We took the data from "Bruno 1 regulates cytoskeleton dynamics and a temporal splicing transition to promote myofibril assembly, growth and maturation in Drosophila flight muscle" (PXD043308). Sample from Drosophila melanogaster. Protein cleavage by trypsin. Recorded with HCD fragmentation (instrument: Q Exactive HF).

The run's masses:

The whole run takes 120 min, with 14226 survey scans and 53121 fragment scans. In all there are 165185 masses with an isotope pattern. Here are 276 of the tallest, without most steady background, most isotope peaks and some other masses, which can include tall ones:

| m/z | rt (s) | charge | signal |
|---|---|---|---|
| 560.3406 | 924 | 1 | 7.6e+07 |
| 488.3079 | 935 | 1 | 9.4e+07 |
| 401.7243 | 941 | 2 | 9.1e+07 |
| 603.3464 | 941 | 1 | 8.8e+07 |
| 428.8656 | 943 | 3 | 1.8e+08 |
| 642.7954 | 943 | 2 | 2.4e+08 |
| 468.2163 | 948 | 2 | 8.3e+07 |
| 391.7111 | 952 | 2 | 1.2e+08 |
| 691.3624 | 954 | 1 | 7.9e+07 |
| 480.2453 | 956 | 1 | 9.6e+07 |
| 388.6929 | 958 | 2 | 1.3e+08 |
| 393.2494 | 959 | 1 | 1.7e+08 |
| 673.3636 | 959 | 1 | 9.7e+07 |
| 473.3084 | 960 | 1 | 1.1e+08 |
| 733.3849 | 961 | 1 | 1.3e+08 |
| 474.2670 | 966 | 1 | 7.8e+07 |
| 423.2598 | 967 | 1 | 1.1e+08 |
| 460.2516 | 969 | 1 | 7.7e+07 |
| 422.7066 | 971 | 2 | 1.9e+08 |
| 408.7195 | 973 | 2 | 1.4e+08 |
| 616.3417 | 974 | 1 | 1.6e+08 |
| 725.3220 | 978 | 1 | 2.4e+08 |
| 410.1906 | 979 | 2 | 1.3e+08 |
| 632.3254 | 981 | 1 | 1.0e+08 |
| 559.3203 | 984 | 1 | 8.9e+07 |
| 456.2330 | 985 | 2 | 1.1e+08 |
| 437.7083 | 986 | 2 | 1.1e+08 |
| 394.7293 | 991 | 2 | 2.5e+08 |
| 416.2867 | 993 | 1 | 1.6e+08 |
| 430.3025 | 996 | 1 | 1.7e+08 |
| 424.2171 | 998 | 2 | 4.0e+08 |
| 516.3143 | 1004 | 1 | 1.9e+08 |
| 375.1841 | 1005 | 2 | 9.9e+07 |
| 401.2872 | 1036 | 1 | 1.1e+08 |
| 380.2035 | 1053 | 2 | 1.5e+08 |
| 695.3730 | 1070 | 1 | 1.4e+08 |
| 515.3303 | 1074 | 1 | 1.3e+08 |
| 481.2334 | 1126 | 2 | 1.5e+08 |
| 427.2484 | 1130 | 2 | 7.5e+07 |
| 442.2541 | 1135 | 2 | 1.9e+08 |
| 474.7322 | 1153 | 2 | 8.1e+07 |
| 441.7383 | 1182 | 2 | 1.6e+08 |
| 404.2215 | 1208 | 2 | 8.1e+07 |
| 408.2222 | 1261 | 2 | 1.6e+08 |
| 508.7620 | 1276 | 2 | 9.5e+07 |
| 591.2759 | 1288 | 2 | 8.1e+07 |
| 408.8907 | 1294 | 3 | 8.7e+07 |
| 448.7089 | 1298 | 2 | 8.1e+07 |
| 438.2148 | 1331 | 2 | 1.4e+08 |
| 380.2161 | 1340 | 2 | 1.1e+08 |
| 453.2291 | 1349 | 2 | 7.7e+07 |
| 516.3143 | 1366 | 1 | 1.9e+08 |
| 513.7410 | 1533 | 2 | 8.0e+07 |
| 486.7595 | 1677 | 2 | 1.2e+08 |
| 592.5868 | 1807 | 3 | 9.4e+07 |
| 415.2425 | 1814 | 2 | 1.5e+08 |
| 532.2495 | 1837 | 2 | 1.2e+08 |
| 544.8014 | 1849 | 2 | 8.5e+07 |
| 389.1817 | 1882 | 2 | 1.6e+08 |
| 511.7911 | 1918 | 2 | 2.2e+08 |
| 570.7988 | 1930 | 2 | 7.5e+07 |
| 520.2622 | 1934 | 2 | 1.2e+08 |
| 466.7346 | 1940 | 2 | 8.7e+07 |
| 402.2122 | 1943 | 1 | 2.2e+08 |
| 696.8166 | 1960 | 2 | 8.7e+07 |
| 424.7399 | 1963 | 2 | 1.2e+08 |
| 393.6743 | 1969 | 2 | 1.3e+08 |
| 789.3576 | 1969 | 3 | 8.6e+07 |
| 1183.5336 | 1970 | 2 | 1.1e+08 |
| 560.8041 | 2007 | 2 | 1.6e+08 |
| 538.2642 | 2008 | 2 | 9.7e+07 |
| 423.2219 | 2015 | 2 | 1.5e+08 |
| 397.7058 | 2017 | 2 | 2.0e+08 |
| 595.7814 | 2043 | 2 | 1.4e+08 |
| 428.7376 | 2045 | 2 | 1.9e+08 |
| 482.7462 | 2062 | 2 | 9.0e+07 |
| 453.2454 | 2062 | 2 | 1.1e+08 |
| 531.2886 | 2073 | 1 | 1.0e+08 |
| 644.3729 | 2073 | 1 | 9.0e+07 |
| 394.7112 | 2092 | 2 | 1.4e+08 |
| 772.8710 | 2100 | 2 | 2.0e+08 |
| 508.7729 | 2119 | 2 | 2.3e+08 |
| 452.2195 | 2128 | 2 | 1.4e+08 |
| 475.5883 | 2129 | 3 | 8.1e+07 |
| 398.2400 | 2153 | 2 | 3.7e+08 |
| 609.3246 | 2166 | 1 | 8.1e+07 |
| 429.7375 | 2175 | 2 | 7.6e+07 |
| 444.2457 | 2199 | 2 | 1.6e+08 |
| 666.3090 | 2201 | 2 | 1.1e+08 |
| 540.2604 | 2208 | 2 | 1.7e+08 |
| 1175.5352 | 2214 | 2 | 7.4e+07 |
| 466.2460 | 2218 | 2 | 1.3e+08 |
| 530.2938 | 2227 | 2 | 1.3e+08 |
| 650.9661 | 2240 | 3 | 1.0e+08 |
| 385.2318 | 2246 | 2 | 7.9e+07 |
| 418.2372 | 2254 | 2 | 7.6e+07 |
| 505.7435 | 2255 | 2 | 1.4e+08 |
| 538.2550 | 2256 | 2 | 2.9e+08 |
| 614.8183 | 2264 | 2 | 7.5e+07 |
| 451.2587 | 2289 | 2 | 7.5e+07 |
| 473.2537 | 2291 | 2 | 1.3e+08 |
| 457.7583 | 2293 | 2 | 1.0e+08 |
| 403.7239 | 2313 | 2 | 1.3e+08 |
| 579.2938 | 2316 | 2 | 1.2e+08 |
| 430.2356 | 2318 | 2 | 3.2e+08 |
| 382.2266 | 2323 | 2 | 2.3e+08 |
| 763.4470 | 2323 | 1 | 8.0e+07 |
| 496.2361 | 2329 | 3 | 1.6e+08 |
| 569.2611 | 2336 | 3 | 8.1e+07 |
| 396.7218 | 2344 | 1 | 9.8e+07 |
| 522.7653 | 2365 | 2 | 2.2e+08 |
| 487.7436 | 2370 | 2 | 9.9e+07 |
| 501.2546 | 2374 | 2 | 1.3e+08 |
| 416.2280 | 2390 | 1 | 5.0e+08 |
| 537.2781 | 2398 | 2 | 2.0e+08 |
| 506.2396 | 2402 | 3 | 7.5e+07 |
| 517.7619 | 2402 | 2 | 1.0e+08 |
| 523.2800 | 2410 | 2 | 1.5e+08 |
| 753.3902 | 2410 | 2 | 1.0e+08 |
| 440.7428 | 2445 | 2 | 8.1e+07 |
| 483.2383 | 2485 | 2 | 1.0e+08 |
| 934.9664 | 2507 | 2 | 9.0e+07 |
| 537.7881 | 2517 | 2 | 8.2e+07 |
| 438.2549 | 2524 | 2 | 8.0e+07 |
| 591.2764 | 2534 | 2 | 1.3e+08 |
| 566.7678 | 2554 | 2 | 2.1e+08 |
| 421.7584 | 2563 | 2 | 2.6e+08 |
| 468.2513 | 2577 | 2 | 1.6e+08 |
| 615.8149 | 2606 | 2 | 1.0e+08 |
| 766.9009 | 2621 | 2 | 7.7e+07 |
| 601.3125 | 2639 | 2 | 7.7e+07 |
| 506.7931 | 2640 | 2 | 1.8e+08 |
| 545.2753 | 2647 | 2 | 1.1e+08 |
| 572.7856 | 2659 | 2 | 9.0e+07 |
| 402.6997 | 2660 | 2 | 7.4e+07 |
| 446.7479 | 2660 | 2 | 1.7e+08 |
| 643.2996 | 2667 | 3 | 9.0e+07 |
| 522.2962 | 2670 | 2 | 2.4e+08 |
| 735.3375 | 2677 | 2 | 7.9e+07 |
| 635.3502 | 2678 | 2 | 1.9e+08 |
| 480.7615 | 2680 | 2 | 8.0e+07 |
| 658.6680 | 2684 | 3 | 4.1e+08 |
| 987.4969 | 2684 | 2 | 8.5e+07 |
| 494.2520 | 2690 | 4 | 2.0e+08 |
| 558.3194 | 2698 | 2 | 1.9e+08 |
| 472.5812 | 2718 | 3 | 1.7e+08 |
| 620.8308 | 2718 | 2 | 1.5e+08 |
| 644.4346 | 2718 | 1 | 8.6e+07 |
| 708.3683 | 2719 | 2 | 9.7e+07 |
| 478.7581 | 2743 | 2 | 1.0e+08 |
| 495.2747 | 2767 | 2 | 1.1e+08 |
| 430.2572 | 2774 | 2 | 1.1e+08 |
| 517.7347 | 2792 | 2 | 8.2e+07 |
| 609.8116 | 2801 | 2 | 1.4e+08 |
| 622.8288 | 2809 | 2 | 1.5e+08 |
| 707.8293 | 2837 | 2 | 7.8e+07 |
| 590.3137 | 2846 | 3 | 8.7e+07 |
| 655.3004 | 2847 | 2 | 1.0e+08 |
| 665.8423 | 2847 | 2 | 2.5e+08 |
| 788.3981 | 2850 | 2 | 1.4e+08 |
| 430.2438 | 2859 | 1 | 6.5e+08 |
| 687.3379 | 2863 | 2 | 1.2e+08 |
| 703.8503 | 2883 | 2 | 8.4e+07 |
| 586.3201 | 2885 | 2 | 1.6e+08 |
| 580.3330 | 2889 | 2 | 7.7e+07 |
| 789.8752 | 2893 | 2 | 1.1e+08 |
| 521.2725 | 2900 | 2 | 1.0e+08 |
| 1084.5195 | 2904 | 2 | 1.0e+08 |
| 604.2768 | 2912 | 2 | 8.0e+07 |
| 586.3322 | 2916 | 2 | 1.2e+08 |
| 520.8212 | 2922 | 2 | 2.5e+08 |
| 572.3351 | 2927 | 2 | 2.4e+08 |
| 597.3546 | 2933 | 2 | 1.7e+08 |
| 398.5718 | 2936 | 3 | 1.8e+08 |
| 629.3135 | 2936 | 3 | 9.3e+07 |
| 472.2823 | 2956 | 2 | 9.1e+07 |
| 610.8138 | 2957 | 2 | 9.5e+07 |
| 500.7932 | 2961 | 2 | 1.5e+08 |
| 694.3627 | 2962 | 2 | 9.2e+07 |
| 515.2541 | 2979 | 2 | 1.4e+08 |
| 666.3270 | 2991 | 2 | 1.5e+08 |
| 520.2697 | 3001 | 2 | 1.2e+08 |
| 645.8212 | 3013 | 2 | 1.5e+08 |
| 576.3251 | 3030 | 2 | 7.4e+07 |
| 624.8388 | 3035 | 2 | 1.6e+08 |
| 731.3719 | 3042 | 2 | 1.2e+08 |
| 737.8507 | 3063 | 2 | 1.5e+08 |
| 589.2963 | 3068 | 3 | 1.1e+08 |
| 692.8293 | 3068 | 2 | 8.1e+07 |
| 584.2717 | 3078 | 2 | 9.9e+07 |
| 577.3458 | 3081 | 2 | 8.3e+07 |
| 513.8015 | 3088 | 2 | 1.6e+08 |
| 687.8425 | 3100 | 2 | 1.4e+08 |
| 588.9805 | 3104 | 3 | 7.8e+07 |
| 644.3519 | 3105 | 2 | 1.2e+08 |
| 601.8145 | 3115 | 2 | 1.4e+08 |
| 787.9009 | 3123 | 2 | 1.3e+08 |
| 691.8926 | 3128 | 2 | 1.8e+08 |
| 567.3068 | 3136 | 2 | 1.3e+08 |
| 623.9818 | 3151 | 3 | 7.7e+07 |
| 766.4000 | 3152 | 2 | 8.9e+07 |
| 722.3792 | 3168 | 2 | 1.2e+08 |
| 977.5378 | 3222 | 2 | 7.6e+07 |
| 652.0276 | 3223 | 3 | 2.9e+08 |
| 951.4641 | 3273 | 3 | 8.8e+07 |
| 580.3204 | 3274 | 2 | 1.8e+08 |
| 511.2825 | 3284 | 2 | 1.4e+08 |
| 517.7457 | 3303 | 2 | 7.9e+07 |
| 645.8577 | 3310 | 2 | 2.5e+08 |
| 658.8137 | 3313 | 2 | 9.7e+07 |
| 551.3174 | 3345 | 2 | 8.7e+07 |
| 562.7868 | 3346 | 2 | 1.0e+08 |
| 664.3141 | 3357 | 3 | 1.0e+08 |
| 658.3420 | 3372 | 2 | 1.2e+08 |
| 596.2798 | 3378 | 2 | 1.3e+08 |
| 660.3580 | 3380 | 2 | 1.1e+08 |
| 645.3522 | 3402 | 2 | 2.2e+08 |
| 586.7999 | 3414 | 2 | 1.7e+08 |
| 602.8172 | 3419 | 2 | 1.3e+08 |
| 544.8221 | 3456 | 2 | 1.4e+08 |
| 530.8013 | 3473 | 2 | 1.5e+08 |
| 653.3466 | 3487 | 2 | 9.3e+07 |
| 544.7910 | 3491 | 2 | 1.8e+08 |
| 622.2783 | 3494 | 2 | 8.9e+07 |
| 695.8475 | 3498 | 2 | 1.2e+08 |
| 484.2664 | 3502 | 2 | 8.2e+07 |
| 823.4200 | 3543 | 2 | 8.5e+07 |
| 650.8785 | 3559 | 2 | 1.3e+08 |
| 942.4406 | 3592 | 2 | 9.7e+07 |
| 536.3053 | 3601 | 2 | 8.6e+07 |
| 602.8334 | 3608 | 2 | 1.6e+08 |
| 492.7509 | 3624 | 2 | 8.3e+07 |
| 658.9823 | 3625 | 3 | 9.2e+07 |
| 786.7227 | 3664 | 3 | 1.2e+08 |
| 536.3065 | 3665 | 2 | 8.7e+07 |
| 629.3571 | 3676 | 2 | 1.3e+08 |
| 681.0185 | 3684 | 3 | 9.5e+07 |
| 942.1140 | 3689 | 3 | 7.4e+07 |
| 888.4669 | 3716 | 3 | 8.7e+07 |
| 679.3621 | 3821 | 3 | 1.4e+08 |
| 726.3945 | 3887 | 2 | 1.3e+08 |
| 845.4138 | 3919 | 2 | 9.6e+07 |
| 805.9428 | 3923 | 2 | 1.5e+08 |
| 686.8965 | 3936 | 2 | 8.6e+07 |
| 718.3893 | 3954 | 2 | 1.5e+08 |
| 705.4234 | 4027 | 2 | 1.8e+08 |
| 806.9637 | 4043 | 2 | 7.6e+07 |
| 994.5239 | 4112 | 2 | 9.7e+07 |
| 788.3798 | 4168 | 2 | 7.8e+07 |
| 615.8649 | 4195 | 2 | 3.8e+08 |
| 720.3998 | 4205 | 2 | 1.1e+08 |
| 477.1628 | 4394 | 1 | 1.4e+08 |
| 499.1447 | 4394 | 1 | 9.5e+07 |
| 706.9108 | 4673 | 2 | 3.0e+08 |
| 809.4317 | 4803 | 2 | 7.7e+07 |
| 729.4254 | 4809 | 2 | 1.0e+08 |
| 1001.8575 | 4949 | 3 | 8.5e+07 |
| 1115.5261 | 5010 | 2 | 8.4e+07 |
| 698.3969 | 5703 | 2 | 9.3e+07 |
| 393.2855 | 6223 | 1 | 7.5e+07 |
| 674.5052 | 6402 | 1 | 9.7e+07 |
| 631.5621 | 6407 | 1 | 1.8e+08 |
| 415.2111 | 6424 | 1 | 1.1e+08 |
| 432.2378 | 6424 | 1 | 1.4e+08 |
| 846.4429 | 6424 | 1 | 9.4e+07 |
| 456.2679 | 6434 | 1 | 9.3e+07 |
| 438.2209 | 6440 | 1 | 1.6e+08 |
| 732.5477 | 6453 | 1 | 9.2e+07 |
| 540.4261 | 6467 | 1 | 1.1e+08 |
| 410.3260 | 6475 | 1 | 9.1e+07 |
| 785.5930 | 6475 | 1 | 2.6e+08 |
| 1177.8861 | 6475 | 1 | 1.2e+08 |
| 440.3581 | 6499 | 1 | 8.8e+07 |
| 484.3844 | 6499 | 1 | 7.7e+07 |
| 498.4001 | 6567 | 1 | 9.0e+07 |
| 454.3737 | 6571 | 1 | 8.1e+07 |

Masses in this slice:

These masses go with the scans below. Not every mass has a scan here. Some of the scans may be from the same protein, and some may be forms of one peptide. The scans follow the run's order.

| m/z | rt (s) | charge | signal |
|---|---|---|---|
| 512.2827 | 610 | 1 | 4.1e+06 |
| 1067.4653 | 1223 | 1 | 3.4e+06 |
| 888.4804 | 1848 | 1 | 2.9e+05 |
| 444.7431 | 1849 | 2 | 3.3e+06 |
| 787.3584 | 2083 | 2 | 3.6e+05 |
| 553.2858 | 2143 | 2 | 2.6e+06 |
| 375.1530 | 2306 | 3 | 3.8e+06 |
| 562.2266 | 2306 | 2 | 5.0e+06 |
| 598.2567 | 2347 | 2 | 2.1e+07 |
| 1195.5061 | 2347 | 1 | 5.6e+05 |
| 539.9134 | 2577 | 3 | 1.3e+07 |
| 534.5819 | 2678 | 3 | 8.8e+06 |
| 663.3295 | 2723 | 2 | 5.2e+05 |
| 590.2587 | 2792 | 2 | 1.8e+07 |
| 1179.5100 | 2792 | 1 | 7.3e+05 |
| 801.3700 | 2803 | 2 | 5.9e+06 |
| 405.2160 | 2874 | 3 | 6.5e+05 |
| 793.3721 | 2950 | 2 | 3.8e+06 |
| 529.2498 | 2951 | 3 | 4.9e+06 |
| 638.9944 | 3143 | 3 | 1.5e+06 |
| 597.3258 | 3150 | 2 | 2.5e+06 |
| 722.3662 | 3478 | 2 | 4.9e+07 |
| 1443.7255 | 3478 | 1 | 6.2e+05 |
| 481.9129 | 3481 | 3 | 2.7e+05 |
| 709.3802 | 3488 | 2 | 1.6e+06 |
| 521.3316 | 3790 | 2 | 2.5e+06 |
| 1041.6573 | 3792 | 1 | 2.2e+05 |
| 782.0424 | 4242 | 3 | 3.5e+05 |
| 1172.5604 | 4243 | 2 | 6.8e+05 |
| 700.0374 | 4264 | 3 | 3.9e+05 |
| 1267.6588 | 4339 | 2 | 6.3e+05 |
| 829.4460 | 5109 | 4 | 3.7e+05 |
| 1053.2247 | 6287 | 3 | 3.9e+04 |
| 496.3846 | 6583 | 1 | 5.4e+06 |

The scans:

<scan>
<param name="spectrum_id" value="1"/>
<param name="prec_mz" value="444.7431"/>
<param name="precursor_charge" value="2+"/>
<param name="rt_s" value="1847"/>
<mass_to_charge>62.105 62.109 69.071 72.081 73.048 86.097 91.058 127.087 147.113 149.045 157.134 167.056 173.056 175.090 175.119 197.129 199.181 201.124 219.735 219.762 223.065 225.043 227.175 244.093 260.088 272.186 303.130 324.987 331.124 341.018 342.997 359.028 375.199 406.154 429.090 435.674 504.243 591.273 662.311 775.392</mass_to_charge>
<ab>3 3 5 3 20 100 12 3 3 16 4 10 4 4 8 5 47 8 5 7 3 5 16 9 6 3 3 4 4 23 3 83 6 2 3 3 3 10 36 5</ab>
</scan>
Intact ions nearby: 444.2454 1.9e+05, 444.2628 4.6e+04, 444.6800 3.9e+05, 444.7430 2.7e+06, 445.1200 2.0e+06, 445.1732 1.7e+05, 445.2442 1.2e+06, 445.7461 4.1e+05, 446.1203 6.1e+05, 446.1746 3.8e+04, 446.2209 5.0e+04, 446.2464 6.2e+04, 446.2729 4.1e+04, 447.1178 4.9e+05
Ranked matches:
1. ILASEAER (firm)
From: SD03319p (Stoml2, Q8T3K9)
Ions assigned: 175.119: y1, 375.199: y3, 504.243: y4, 591.273: y5, 662.311: y6, 775.392: y7, 227.175: b2, 199.181: a2, 86.097: immonium L/I

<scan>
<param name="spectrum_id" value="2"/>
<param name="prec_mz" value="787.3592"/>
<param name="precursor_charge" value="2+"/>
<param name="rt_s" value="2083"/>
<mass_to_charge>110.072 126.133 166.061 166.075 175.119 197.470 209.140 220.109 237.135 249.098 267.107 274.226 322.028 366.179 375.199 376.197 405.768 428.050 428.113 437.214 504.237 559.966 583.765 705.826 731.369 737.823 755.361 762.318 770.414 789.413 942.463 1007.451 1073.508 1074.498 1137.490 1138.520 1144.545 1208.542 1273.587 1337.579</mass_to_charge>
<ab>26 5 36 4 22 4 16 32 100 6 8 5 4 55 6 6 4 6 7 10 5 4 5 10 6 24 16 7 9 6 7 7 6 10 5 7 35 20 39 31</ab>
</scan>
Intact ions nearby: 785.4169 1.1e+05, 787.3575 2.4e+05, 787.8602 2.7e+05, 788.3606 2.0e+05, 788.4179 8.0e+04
Ranked matches:
1. VHEAMQM(+15.99)QVEAER (fair)
2. VHEAM(+15.99)QMQVEAER (speculative)
Same sequence; the site is what is uncertain.
From: SD03319p (Stoml2, Q8T3K9)
Ions assigned under the best match: 175.119: y1, 375.199: y3, 504.237: y4, 731.369: y6, 1208.542: y10, 1337.579: y11, 737.823: y12++, 237.135: b2, 366.179: b3, 437.214: b4, 942.463: y8-CH4SO, 1073.508: y9-CH4SO, 1144.545: y10-CH4SO, 1273.587: y11-CH4SO, 705.826: y12-CH4SO++, 209.140: a2, 755.361: precursor-CH4SO++, 249.098: internal HE-H2O, 267.107: internal HE, 110.072: immonium H

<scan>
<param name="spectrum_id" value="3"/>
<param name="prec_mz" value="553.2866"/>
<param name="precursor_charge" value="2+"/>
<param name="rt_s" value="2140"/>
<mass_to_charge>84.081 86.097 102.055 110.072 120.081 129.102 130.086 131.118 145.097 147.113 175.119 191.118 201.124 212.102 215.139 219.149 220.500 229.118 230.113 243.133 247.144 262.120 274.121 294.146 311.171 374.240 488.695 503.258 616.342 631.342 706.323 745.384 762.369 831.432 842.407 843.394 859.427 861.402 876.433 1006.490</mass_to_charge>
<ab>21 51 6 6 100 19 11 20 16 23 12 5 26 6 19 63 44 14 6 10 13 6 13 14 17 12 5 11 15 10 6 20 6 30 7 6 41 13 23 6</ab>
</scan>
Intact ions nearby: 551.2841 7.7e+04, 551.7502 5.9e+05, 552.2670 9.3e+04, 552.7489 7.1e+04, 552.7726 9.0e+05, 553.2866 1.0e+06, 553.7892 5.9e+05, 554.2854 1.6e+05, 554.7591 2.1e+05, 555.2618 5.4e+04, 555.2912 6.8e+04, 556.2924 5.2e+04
Ranked matches:
1. VFNNEQNLK (firm)
From: a variant or close relative of (S)-3-amino-2-methylpropionate transaminase (Gabat, Q8MYV0)
Ions assigned: 147.113: y1, 374.240: y3, 631.342: y5, 745.384: y6, 859.427: y7, 1006.490: y8, 247.144: b2, 129.102: y1-H2O, 130.086: y1-NH3, 842.407: y7-NH3, 219.149: a2, 262.120: internal FN, 84.081: immonium K-NH3, 86.097: immonium L/I, 102.055: immonium E, 120.081: immonium F

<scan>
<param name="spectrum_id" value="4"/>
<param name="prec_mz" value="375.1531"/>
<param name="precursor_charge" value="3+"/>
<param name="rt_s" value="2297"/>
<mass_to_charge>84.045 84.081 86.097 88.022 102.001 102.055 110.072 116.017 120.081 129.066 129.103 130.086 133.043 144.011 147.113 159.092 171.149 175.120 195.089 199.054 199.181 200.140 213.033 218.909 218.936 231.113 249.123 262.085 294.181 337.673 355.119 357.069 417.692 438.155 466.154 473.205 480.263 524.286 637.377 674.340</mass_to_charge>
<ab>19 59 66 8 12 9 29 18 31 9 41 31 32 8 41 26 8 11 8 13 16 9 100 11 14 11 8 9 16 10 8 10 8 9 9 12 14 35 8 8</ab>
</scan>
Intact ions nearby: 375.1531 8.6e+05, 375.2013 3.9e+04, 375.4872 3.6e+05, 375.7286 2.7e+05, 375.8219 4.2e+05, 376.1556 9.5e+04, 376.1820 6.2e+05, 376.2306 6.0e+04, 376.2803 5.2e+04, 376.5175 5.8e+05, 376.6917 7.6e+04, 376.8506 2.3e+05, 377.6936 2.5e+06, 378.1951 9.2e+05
Ranked matches:
1. C(+57.02)EC(+57.02)GHWFK (firm)
From: RH49324p (COX5B, Q86NN8)
Ions assigned: 147.113: y1, 294.181: y2, 480.263: y3, 674.340: y5, 337.673: y5++, 417.692: y6++, 129.103: y1-H2O, 130.086: y1-NH3, 473.205: y7-H2O++, 133.043: a1, 262.085: a2, 355.119: internal C(+57.02)GH, 84.045: immonium E-H2O, 84.081: immonium K-NH3, 102.055: immonium E, 110.072: immonium H, 120.081: immonium F, 159.092: immonium W

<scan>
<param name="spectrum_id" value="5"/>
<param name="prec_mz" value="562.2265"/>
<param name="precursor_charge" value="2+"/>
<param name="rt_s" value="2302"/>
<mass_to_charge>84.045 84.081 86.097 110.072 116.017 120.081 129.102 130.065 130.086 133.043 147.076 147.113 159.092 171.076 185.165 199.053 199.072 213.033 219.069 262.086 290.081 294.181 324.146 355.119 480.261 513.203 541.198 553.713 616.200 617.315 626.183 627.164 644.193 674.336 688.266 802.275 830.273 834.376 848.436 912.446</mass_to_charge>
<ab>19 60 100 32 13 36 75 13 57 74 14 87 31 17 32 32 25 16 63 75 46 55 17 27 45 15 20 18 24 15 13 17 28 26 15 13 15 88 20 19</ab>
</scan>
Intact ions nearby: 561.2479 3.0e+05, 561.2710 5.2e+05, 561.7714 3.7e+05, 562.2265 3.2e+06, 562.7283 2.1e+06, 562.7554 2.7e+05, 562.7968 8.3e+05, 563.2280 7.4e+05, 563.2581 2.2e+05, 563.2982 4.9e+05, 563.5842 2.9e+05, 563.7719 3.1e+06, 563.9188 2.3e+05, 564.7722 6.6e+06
Same neutral mass as scan 4, at another charge and at about the same time. Shared peaks include that scan's y1, y2, y3 and y5.
Ranked matches:
1. C(+57.02)EC(+57.02)GHWFK (firm)
From: RH49324p (COX5B, Q86NN8)
Ions assigned: 147.113: y1, 294.181: y2, 480.261: y3, 617.315: y4, 674.336: y5, 834.376: y6, 290.081: b2, 644.193: b5, 830.273: b6, 129.102: y1-H2O, 130.086: y1-NH3, 626.183: b5-H2O, 133.043: a1, 262.086: a2, 616.200: a5, 802.275: a6, 553.713: precursor-NH3++, 324.146: internal HW, 355.119: internal C(+57.02)GH, 541.198: internal C(+57.02)GHW, 84.045: immonium E-H2O, 84.081: immonium K-NH3, 110.072: immonium H, 120.081: immonium F, 159.092: immonium W

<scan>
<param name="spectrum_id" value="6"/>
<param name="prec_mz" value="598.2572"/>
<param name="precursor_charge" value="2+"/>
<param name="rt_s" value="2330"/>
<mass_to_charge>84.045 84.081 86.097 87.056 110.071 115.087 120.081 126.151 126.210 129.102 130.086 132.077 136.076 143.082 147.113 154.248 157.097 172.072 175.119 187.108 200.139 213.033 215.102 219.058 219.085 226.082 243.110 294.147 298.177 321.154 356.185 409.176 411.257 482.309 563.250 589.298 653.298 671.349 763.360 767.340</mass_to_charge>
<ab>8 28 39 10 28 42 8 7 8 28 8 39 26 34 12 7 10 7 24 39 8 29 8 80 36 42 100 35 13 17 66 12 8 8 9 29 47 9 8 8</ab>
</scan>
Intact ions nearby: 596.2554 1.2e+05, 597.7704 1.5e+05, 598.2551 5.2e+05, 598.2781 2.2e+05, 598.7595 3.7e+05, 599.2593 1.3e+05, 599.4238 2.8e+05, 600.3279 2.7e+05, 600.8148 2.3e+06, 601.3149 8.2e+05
Ranked matches:
1. AAGNDNPFDM(+15.99)K (firm)
From: RH49324p (COX5B, Q86NN8)
Ions assigned: 147.113: y1, 294.147: y2, 409.176: y3, 653.298: y5, 767.340: y6, 143.082: b2, 129.102: y1-H2O, 130.086: y1-NH3, 589.298: y5-CH4SO, 115.087: a2, 243.110: internal AGN, 84.081: immonium K-NH3, 87.056: immonium N, 120.081: immonium F

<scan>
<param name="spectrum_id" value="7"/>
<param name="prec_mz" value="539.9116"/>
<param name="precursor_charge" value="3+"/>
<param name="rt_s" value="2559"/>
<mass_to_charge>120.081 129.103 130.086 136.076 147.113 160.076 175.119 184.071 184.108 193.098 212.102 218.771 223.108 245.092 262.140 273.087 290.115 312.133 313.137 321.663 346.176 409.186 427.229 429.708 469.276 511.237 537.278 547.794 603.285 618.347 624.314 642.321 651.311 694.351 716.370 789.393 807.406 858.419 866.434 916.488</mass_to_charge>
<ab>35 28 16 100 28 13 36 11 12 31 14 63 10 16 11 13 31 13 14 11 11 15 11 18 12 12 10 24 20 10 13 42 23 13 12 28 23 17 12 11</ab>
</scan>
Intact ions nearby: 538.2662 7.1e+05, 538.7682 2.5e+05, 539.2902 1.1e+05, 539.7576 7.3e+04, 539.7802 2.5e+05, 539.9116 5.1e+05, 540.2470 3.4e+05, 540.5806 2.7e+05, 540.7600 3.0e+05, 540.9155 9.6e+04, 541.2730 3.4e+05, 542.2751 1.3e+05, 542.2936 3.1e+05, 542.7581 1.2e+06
Ranked matches:
1. M(+15.99)M(+15.99)NDPLEHATGIEK (tentative)
From: RH49324p (COX5B, Q86NN8), if the peptide is right
Ions assigned: 147.113: y1, 618.347: y6, 547.794: y10++, 129.103: y1-H2O, 130.086: y1-NH3, 866.434: y8-H2O

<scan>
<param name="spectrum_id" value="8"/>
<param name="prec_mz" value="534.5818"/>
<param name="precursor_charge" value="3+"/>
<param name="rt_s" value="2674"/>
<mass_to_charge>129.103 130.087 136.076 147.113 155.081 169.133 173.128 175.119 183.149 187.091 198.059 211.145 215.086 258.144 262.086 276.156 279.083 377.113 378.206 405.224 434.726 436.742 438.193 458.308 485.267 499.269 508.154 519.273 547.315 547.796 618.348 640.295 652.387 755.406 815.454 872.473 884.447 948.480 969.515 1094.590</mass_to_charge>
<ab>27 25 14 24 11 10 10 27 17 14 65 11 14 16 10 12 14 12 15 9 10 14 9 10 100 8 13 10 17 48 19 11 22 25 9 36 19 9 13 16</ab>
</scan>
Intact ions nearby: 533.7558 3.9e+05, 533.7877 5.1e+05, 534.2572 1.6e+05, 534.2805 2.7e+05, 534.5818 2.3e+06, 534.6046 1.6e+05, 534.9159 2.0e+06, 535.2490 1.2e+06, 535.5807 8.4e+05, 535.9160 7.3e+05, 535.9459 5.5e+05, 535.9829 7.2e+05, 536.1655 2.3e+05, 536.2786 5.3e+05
Ranked matches:
1. M(+15.99)MNDPLEHATGIEK (tentative)
2. MM(+15.99)NDPLEHATGIEK (tentative)
Same sequence; the site is what is uncertain.
From: RH49324p (COX5B, Q86NN8)
Ions assigned under the best match: 147.113: y1, 276.156: y2, 547.315: y5, 618.348: y6, 755.406: y7, 378.206: y7++, 884.447: y8, 499.269: y9++, 1094.590: y10, 547.796: y10++, 279.083: b2, 508.154: b4, 129.103: y1-H2O, 130.087: y1-NH3, 258.144: y2-H2O, 215.086: b2-CH4SO

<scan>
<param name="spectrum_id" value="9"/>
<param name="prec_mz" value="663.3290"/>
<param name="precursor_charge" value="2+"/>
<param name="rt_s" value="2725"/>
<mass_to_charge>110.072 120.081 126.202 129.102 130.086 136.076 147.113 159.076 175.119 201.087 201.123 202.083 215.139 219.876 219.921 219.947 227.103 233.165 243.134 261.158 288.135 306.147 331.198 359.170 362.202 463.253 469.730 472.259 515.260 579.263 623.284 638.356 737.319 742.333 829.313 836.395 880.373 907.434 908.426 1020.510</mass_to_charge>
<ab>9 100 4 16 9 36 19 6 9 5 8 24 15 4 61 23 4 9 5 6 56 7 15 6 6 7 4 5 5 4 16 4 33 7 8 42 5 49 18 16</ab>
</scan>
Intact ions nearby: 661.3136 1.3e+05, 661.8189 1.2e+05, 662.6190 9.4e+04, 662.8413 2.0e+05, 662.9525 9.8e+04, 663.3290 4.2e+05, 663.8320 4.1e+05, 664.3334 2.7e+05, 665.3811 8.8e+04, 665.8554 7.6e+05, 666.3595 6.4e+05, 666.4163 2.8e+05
Ranked matches:
1. GTFLAVNC(+57.02)TNTK (firm)
From: (S)-3-amino-2-methylpropionate transaminase (Gabat, Q8MYV0)
Ions assigned: 147.113: y1, 362.202: y3, 463.253: y4, 623.284: y5, 737.319: y6, 836.395: y7, 907.434: y8, 1020.510: y9, 159.076: b2, 306.147: b3, 129.102: y1-H2O, 130.086: y1-NH3, 288.135: b3-H2O, 472.259: b5-H2O, 233.165: internal FL-CO, 261.158: internal FL, 120.081: immonium F

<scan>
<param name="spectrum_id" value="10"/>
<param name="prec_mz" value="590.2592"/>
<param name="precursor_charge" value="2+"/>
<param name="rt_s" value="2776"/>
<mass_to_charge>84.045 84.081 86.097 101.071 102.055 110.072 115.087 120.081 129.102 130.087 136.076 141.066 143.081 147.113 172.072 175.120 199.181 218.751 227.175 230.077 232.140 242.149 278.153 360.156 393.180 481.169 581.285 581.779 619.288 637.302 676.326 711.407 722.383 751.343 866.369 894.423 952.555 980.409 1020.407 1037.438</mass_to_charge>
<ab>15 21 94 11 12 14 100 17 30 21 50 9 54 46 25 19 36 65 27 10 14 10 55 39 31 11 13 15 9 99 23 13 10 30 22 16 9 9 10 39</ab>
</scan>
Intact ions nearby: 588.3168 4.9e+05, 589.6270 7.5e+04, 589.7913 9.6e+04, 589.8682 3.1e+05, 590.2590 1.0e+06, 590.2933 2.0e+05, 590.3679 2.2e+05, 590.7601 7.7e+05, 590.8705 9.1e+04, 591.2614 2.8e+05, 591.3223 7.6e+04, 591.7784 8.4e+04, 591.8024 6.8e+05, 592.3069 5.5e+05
Against scan 6, this peptide measures about 16.00 Da lighter. Recurring here: scan 6's b2 and y1. Moved by the same mass: that scan's y2 to 278.153, y3 to 393.180, y5 to 637.302, y6 to 751.343.
Ranked matches:
1. AAGNDNPFDMK (firm)
From: RH49324p (COX5B, Q86NN8)
Ions assigned: 147.113: y1, 278.153: y2, 393.180: y3, 637.302: y5, 751.343: y6, 866.369: y7, 980.409: y8, 1037.438: y9, 143.081: b2, 129.102: y1-H2O, 130.087: y1-NH3, 619.288: y5-H2O, 1020.407: y9-NH3, 115.087: a2, 172.072: internal GN, 230.077: internal ND, 360.156: internal PFD, 84.081: immonium K-NH3, 120.081: immonium F

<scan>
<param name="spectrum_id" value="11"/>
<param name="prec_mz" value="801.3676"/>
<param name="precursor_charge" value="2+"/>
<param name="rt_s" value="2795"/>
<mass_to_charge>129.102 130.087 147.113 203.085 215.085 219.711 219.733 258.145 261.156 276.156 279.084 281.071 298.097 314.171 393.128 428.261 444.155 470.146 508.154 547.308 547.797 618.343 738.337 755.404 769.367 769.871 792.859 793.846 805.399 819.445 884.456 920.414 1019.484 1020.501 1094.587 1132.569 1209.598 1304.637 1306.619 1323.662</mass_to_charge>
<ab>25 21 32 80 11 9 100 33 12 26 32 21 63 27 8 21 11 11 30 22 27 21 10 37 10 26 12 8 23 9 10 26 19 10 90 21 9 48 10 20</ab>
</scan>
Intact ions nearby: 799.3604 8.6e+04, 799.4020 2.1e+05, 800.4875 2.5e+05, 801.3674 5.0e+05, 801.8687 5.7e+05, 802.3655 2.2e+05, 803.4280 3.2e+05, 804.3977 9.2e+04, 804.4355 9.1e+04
Ranked matches:
1. MM(+15.99)NDPLEHATGIEK (tentative)
2. M(+15.99)MNDPLEHATGIEK (tentative)
Same sequence; the site is what is uncertain.
From: RH49324p (COX5B, Q86NN8)
Ions assigned under the best match: 147.113: y1, 276.156: y2, 547.308: y5, 618.343: y6, 755.404: y7, 884.456: y8, 1094.587: y10, 547.797: y10++, 1209.598: y11, 1323.662: y12, 279.084: b2, 393.128: b3, 508.154: b4, 129.102: y1-H2O, 130.087: y1-NH3, 258.145: y2-H2O, 1306.619: y12-NH3, 215.085: b2-CH4SO, 444.155: b4-CH4SO, 769.367: precursor-CH4SO++, 792.859: precursor-NH3++

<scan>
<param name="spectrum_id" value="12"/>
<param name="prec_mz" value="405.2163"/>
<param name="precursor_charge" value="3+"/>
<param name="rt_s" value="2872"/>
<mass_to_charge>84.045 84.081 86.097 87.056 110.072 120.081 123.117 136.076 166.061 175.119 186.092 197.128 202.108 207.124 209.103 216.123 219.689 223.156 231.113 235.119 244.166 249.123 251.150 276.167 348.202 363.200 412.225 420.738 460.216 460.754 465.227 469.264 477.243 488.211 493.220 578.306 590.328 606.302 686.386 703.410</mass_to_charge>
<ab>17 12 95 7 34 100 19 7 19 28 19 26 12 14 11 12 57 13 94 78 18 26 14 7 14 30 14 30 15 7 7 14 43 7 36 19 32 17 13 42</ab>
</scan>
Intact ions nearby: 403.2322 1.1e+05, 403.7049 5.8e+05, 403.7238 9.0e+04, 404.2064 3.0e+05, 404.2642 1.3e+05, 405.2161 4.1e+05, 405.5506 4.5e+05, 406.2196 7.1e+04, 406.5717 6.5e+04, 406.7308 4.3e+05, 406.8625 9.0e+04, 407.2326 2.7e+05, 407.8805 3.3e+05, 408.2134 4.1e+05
Ranked matches:
1. EFPHILNSTR (firm)
From: (S)-3-amino-2-methylpropionate transaminase (Gabat, Q8MYV0)
Ions assigned: 175.119: y1, 276.167: y2, 363.200: y3, 477.243: y4, 590.328: y5, 703.410: y6, 420.738: y7++, 469.264: y8++, 460.216: y4-NH3, 686.386: y6-NH3, 412.225: y7-NH3++, 460.754: y8-NH3++, 493.220: b4-H2O, 606.302: b5-H2O, 249.123: a2, 207.124: internal PH-CO, 223.156: internal HI-CO, 235.119: internal PH, 251.150: internal HI, 348.202: internal PHI, 84.045: immonium E-H2O, 86.097: immonium L/I, 87.056: immonium N, 110.072: immonium H, 120.081: immonium F

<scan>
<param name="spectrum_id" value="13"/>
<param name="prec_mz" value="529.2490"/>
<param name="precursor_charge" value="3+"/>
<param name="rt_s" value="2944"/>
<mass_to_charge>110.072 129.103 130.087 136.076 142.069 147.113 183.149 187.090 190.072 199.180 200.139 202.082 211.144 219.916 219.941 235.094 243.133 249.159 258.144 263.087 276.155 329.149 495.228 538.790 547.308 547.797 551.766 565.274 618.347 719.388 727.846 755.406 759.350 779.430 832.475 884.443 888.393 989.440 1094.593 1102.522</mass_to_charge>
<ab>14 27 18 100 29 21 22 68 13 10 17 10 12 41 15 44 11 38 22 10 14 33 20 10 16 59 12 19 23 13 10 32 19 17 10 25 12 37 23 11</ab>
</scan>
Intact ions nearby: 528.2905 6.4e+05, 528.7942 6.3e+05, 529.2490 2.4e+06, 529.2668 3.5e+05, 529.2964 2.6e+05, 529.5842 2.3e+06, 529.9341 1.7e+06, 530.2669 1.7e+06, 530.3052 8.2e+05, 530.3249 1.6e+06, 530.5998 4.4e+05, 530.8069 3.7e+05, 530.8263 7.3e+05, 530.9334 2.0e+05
Ranked matches:
1. MMNDPLEHATGIEK (firm)
From: RH49324p (COX5B, Q86NN8)
Ions assigned: 147.113: y1, 276.155: y2, 547.308: y5, 618.347: y6, 755.406: y7, 884.443: y8, 1094.593: y10, 547.797: y10++, 727.846: y13++, 263.087: b2, 129.103: y1-H2O, 130.087: y1-NH3, 258.144: y2-H2O, 538.790: y10-H2O++, 235.094: a2, 110.072: immonium H

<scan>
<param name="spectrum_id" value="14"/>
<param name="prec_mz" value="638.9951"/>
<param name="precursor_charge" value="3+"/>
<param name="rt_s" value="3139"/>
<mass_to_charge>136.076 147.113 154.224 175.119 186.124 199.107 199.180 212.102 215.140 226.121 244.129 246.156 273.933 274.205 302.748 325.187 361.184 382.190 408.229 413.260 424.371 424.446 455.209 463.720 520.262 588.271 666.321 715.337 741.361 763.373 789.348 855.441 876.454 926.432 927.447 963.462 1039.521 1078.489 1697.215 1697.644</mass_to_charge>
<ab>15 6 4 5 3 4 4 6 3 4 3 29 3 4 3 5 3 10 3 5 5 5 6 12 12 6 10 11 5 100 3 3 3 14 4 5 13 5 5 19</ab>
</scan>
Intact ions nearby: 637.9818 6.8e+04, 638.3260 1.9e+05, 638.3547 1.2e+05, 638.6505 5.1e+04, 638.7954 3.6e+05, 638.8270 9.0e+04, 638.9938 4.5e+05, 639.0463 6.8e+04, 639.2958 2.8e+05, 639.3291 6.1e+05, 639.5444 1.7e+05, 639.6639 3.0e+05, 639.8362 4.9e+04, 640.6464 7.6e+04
Ranked matches:
1. GAGTK(+57.02)ENPNLIPSAFDAR (speculative)
2. (+57.02)-GAGTKENPNLIPSAFDAR (speculative)
Same sequence; the site is what is uncertain.
From: RH49324p (COX5B, Q86NN8), if the peptide is right
Ions assigned under the best match: 175.119: y1, 246.156: y2, 361.184: y3, 666.321: y6, 763.373: y7, 382.190: y7++, 876.454: y8, 715.337: b7, 926.432: b9, 463.720: b9++, 1039.521: b10, 520.262: b10++, 455.209: b9-NH3++, 212.102: internal NP, 325.187: internal PNL

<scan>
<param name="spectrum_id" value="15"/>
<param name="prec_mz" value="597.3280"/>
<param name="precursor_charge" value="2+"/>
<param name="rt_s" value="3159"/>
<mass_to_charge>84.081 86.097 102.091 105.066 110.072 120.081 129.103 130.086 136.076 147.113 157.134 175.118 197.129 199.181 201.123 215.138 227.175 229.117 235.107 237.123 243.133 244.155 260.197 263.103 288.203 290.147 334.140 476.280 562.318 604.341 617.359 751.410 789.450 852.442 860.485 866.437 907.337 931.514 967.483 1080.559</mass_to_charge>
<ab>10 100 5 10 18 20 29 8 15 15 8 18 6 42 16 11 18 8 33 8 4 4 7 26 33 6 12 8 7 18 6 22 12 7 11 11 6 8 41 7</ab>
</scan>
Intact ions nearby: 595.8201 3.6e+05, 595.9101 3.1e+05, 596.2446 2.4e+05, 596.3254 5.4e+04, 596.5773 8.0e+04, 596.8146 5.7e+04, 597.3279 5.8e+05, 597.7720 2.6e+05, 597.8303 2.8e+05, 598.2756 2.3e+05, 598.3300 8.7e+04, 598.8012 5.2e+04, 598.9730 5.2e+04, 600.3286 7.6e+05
Ranked matches:
1. ILTDFGATVTR (firm)
From: Alpha-methylacyl-CoA racemase, isoform A (Amacr, Q9VIK0)
Ions assigned: 175.118: y1, 476.280: y4, 604.341: y6, 751.410: y7, 866.437: y8, 967.483: y9, 1080.559: y10, 227.175: b2, 199.181: a2, 197.129: internal LT-H2O, 201.123: internal TV, 215.138: internal LT, 235.107: internal DF-CO, 263.103: internal DF, 86.097: immonium L/I, 120.081: immonium F

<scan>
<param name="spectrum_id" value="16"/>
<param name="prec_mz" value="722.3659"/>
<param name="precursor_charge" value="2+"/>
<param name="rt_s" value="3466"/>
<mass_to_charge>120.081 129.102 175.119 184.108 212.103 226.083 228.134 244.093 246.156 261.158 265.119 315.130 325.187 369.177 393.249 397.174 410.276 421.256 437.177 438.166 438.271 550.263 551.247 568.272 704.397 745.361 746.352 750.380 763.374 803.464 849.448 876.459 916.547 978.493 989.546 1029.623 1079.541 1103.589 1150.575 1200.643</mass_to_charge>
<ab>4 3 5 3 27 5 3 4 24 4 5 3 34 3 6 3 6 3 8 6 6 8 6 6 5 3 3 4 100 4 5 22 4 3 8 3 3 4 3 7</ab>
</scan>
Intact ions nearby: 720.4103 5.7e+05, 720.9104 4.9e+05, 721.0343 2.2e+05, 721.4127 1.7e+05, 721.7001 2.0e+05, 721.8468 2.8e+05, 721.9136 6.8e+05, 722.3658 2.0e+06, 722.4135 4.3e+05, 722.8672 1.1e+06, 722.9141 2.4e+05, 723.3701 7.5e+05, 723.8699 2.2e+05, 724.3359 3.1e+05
Ranked matches:
1. ENPNLIPSAFDAR (firm)
From: RH49324p (COX5B, Q86NN8)
Ions assigned: 175.119: y1, 246.156: y2, 763.374: y7, 876.459: y8, 989.546: y9, 1103.589: y10, 1200.643: y11, 244.093: b2, 568.272: b5, 745.361: y7-H2O, 746.352: y7-NH3, 226.083: b2-H2O, 437.177: b4-H2O, 438.166: b4-NH3, 550.263: b5-H2O, 551.247: b5-NH3, 184.108: internal NP-CO, 212.103: internal NP, 228.134: internal NL, 325.187: internal PNL, 438.271: internal PNLI, 120.081: immonium F
Further peaks fit a co-eluting peptide: QADVIIVAGTLTNK (2+, m/z 721.91): 261.158: y2, 315.130: b3, 704.397: y7, 803.464: y8, 916.547: y9

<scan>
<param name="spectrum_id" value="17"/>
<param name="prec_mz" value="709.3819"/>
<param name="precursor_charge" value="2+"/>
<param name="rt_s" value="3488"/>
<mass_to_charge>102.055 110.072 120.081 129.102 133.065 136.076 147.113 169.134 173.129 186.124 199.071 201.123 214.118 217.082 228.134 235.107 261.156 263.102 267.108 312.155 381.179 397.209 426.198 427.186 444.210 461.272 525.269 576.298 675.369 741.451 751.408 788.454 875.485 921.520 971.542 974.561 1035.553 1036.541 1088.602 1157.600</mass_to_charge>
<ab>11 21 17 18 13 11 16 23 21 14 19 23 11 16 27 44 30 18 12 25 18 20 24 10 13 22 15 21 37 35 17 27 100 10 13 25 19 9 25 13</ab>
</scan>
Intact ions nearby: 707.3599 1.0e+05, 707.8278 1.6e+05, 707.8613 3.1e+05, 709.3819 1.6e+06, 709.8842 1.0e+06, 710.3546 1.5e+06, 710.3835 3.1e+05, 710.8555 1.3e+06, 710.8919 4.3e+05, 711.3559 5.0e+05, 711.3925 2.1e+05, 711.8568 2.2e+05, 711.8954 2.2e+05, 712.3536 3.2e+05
Ranked matches:
1. ESLNVSIVDSINK (firm)
From: SD03319p (Stoml2, Q8T3K9)
Ions assigned: 147.113: y1, 261.156: y2, 461.272: y4, 576.298: y5, 675.369: y6, 788.454: y7, 875.485: y8, 974.561: y9, 1088.602: y10, 217.082: b2, 444.210: b4, 1157.600: b11, 129.102: y1-H2O, 199.071: b2-H2O, 312.155: b3-H2O, 426.198: b4-H2O, 427.186: b4-NH3, 525.269: b5-H2O, 102.055: a1, 173.129: internal SL-CO, 186.124: internal NV-CO, 201.123: internal SL, 214.118: internal NV, 228.134: internal LN

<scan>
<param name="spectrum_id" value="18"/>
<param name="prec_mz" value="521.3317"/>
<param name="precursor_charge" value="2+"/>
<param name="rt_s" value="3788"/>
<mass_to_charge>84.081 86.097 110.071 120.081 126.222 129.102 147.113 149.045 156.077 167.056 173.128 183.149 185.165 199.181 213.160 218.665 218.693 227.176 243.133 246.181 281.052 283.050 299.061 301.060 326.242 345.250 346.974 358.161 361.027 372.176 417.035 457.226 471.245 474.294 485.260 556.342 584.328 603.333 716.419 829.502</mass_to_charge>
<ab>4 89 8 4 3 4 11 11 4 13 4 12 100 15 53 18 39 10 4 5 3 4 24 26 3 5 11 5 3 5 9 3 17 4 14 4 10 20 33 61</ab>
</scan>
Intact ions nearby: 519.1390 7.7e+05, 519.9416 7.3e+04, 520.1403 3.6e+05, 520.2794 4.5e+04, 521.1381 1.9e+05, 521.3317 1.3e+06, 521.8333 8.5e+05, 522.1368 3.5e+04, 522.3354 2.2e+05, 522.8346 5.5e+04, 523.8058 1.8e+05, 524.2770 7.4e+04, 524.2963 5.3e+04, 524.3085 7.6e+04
Ranked matches:
1. VLLLEEVVK (firm)
From: (S)-3-amino-2-methylpropionate transaminase (Gabat, Q8MYV0)
Ions assigned: 147.113: y1, 246.181: y2, 345.250: y3, 474.294: y4, 603.333: y5, 716.419: y6, 829.502: y7, 213.160: b2, 326.242: b3, 129.102: y1-H2O, 185.165: a2, 199.181: internal LL-CO, 227.176: internal LL, 243.133: internal LE, 358.161: internal EEV, 372.176: internal LEE, 457.226: internal EEVV, 471.245: internal LEEV, 485.260: internal LLEE, 84.081: immonium K-NH3, 86.097: immonium L/I

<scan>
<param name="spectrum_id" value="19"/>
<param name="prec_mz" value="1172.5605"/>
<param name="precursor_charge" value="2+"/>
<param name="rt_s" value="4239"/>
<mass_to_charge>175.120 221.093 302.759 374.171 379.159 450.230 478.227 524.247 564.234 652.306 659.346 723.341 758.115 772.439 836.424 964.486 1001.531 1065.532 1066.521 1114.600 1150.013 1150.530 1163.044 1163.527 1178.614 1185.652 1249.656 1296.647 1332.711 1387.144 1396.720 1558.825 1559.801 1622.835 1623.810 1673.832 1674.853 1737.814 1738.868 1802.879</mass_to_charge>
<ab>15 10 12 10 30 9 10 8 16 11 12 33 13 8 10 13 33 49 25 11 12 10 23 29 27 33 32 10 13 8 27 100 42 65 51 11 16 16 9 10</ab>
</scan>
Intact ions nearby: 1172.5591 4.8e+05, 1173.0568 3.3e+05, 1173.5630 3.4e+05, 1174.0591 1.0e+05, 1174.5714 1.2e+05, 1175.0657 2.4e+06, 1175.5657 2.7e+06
Ranked matches:
1. ASYGVEDPEFAITQLAQTTM(+15.99)R (firm)
From: SD03319p (Stoml2, Q8T3K9)
Ions assigned: 175.120: y1, 524.247: y4, 652.306: y5, 723.341: y6, 836.424: y7, 964.486: y8, 1065.532: y9, 1178.614: y10, 1249.656: y11, 1396.720: y12, 379.159: b4, 478.227: b5, 659.346: y6-CH4SO, 1001.531: y9-CH4SO, 1185.652: y11-CH4SO, 1558.825: y14-CH4SO, 1673.832: y15-CH4SO, 1802.879: y16-CH4SO, 450.230: a5, 221.093: internal YG, 374.171: internal PEF

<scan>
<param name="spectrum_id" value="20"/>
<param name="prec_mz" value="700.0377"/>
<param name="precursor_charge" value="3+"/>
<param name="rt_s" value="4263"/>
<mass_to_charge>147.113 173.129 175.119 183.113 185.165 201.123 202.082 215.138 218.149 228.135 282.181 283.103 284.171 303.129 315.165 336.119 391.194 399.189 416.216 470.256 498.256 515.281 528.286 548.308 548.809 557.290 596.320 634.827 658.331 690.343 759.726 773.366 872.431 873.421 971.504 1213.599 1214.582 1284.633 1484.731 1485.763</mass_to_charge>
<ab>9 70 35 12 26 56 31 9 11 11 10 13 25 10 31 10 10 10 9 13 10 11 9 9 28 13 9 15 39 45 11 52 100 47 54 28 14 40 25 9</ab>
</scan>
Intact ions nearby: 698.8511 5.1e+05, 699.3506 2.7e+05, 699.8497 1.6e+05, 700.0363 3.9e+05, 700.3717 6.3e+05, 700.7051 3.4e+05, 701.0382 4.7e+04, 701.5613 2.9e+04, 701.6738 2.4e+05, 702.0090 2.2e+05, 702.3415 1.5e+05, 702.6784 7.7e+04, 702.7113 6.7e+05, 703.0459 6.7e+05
Ranked matches:
1. VTSNLVSIANQVVDTC(+57.02)LHK (firm)
From: Alphabet, isoform E (alph, Q961C5)
Ions assigned: 147.113: y1, 284.171: y2, 557.290: y4, 658.331: y5, 773.366: y6, 872.431: y7, 971.504: y8, 1213.599: y10, 1284.633: y11, 1484.731: y13, 201.123: b2, 515.281: b5, 183.113: b2-H2O, 498.256: b5-NH3, 173.129: a2, 202.082: internal SN, 228.135: internal NL, 303.129: internal TSN, 315.165: internal SNL, 416.216: internal TSNL

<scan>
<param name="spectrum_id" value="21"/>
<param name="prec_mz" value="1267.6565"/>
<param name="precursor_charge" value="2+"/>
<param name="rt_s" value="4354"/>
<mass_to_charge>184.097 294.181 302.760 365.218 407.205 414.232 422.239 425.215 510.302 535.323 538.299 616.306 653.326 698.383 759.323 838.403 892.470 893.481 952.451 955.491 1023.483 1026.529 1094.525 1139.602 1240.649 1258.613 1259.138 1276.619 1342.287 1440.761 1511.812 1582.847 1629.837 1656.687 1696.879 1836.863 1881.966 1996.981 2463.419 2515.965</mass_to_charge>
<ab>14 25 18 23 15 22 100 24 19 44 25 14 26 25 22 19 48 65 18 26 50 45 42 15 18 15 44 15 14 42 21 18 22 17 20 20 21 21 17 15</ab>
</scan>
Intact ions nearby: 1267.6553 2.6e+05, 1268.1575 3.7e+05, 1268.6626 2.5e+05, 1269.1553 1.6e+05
Ranked matches:
1. SLSHLDGQNAASLTLAEQYIGAFK (good)
From: SD03319p (Stoml2, Q8T3K9)
Ions assigned: 294.181: y2, 365.218: y3, 422.239: y4, 535.323: y5, 698.383: y6, 955.491: y8, 1026.529: y9, 1139.602: y10, 1240.649: y11, 1440.761: y13, 1511.812: y14, 1582.847: y15, 1696.879: y16, 1881.966: y18, 1996.981: y19, 425.215: b4, 538.299: b5, 653.326: b6, 838.403: b8, 952.451: b9, 1023.483: b10, 1094.525: b11, 407.205: b4-H2O, 1276.619: b13-H2O, 510.302: a5, 1259.138: precursor-NH3++

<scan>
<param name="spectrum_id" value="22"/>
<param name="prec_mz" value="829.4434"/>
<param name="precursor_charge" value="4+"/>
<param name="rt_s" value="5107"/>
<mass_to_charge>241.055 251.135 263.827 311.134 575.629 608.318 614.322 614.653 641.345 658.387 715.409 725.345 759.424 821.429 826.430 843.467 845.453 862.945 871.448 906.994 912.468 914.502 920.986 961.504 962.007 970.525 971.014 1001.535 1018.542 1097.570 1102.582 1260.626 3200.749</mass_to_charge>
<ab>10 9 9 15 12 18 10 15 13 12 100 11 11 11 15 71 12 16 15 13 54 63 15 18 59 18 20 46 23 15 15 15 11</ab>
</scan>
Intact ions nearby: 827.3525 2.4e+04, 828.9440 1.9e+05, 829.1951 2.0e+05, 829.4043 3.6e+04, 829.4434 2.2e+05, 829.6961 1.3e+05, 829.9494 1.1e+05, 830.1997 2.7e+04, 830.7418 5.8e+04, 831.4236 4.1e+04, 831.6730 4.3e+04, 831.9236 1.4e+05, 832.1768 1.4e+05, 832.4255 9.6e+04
Ranked matches: none found

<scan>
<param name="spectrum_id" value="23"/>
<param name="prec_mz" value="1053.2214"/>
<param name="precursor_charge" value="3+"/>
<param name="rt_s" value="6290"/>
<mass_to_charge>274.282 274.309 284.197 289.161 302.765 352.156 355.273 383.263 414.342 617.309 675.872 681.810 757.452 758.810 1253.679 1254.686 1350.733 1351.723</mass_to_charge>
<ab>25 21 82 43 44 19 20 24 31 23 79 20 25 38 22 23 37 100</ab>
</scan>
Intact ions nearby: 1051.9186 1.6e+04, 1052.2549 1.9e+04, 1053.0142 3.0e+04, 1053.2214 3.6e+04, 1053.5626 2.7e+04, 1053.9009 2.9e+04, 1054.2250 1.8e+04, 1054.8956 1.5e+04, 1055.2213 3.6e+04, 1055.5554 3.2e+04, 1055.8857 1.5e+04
Ranked matches: unknown

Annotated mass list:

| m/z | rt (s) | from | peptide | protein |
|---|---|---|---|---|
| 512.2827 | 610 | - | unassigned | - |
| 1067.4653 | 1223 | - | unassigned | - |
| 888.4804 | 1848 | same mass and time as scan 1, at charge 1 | ILASEAER | Stoml2 |
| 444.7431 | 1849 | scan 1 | ILASEAER | Stoml2 |
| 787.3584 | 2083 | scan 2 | VHEAMQM(+15.99)QVEAER (site uncertain) | Stoml2 |
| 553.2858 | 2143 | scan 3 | VFNNEQNLK | a variant or close relative of Gabat |
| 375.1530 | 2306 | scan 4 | C(+57.02)EC(+57.02)GHWFK | COX5B |
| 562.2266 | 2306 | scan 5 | C(+57.02)EC(+57.02)GHWFK | COX5B |
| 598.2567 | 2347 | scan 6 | AAGNDNPFDM(+15.99)K | COX5B |
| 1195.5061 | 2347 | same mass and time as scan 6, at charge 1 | AAGNDNPFDM(+15.99)K | COX5B |
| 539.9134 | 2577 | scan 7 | M(+15.99)M(+15.99)NDPLEHATGIEK (uncertain) | COX5B, if the peptide is right |
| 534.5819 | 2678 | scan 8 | M(+15.99)MNDPLEHATGIEK (site uncertain) | COX5B |
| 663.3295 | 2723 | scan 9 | GTFLAVNC(+57.02)TNTK | Gabat |
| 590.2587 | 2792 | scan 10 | AAGNDNPFDMK | COX5B |
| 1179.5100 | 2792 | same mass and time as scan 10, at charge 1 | AAGNDNPFDMK | COX5B |
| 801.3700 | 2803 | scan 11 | MM(+15.99)NDPLEHATGIEK (site uncertain) | COX5B |
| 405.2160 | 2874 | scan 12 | EFPHILNSTR | Gabat |
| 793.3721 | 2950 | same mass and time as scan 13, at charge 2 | MMNDPLEHATGIEK | COX5B |
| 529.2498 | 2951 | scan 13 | MMNDPLEHATGIEK | COX5B |
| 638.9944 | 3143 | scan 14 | GAGTK(+57.02)ENPNLIPSAFDAR (only a guess) | COX5B, if the peptide is right |
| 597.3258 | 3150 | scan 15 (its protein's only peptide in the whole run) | ILTDFGATVTR | Amacr (rests on one peptide) |
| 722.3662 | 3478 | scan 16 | ENPNLIPSAFDAR | COX5B |
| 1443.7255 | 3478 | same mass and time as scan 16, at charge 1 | ENPNLIPSAFDAR | COX5B |
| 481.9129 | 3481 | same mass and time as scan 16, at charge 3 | ENPNLIPSAFDAR | COX5B |
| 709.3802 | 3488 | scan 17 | ESLNVSIVDSINK | Stoml2 |
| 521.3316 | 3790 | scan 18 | VLLLEEVVK | Gabat |
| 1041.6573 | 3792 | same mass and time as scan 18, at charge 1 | VLLLEEVVK | Gabat |
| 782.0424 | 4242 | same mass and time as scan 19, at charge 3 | ASYGVEDPEFAITQLAQTTM(+15.99)R | Stoml2 |
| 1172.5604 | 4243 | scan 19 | ASYGVEDPEFAITQLAQTTM(+15.99)R | Stoml2 |
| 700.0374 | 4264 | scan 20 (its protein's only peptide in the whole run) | VTSNLVSIANQVVDTC(+57.02)LHK | alph (rests on one peptide) |
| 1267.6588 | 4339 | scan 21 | SLSHLDGQNAASLTLAEQYIGAFK | Stoml2 |
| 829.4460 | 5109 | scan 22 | unassigned | - |
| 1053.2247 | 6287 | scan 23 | unassigned | - |
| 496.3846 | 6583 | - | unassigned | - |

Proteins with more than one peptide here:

- Scans 1, 2, 17, 19 and 21: 5 peptides of SD03319p (Stoml2, Q8T3K9). These scans cover residues 123-143, 159-171, 194-206, 234-241 and 272-295 of its 369 residues.
- Scans 3, 9, 12 and 18: 4 peptides of (S)-3-amino-2-methylpropionate transaminase (Gabat, Q8MYV0) or of its close relatives.
- Scans 4, 5, 6, 8, 10, 11, 13 and 16: 4 peptides of RH49324p (COX5B, Q86NN8). These scans cover residues 62-75, 82-92, 102-114 and 140-147 of its 154 residues. Scans 7 and 14 may belong here too.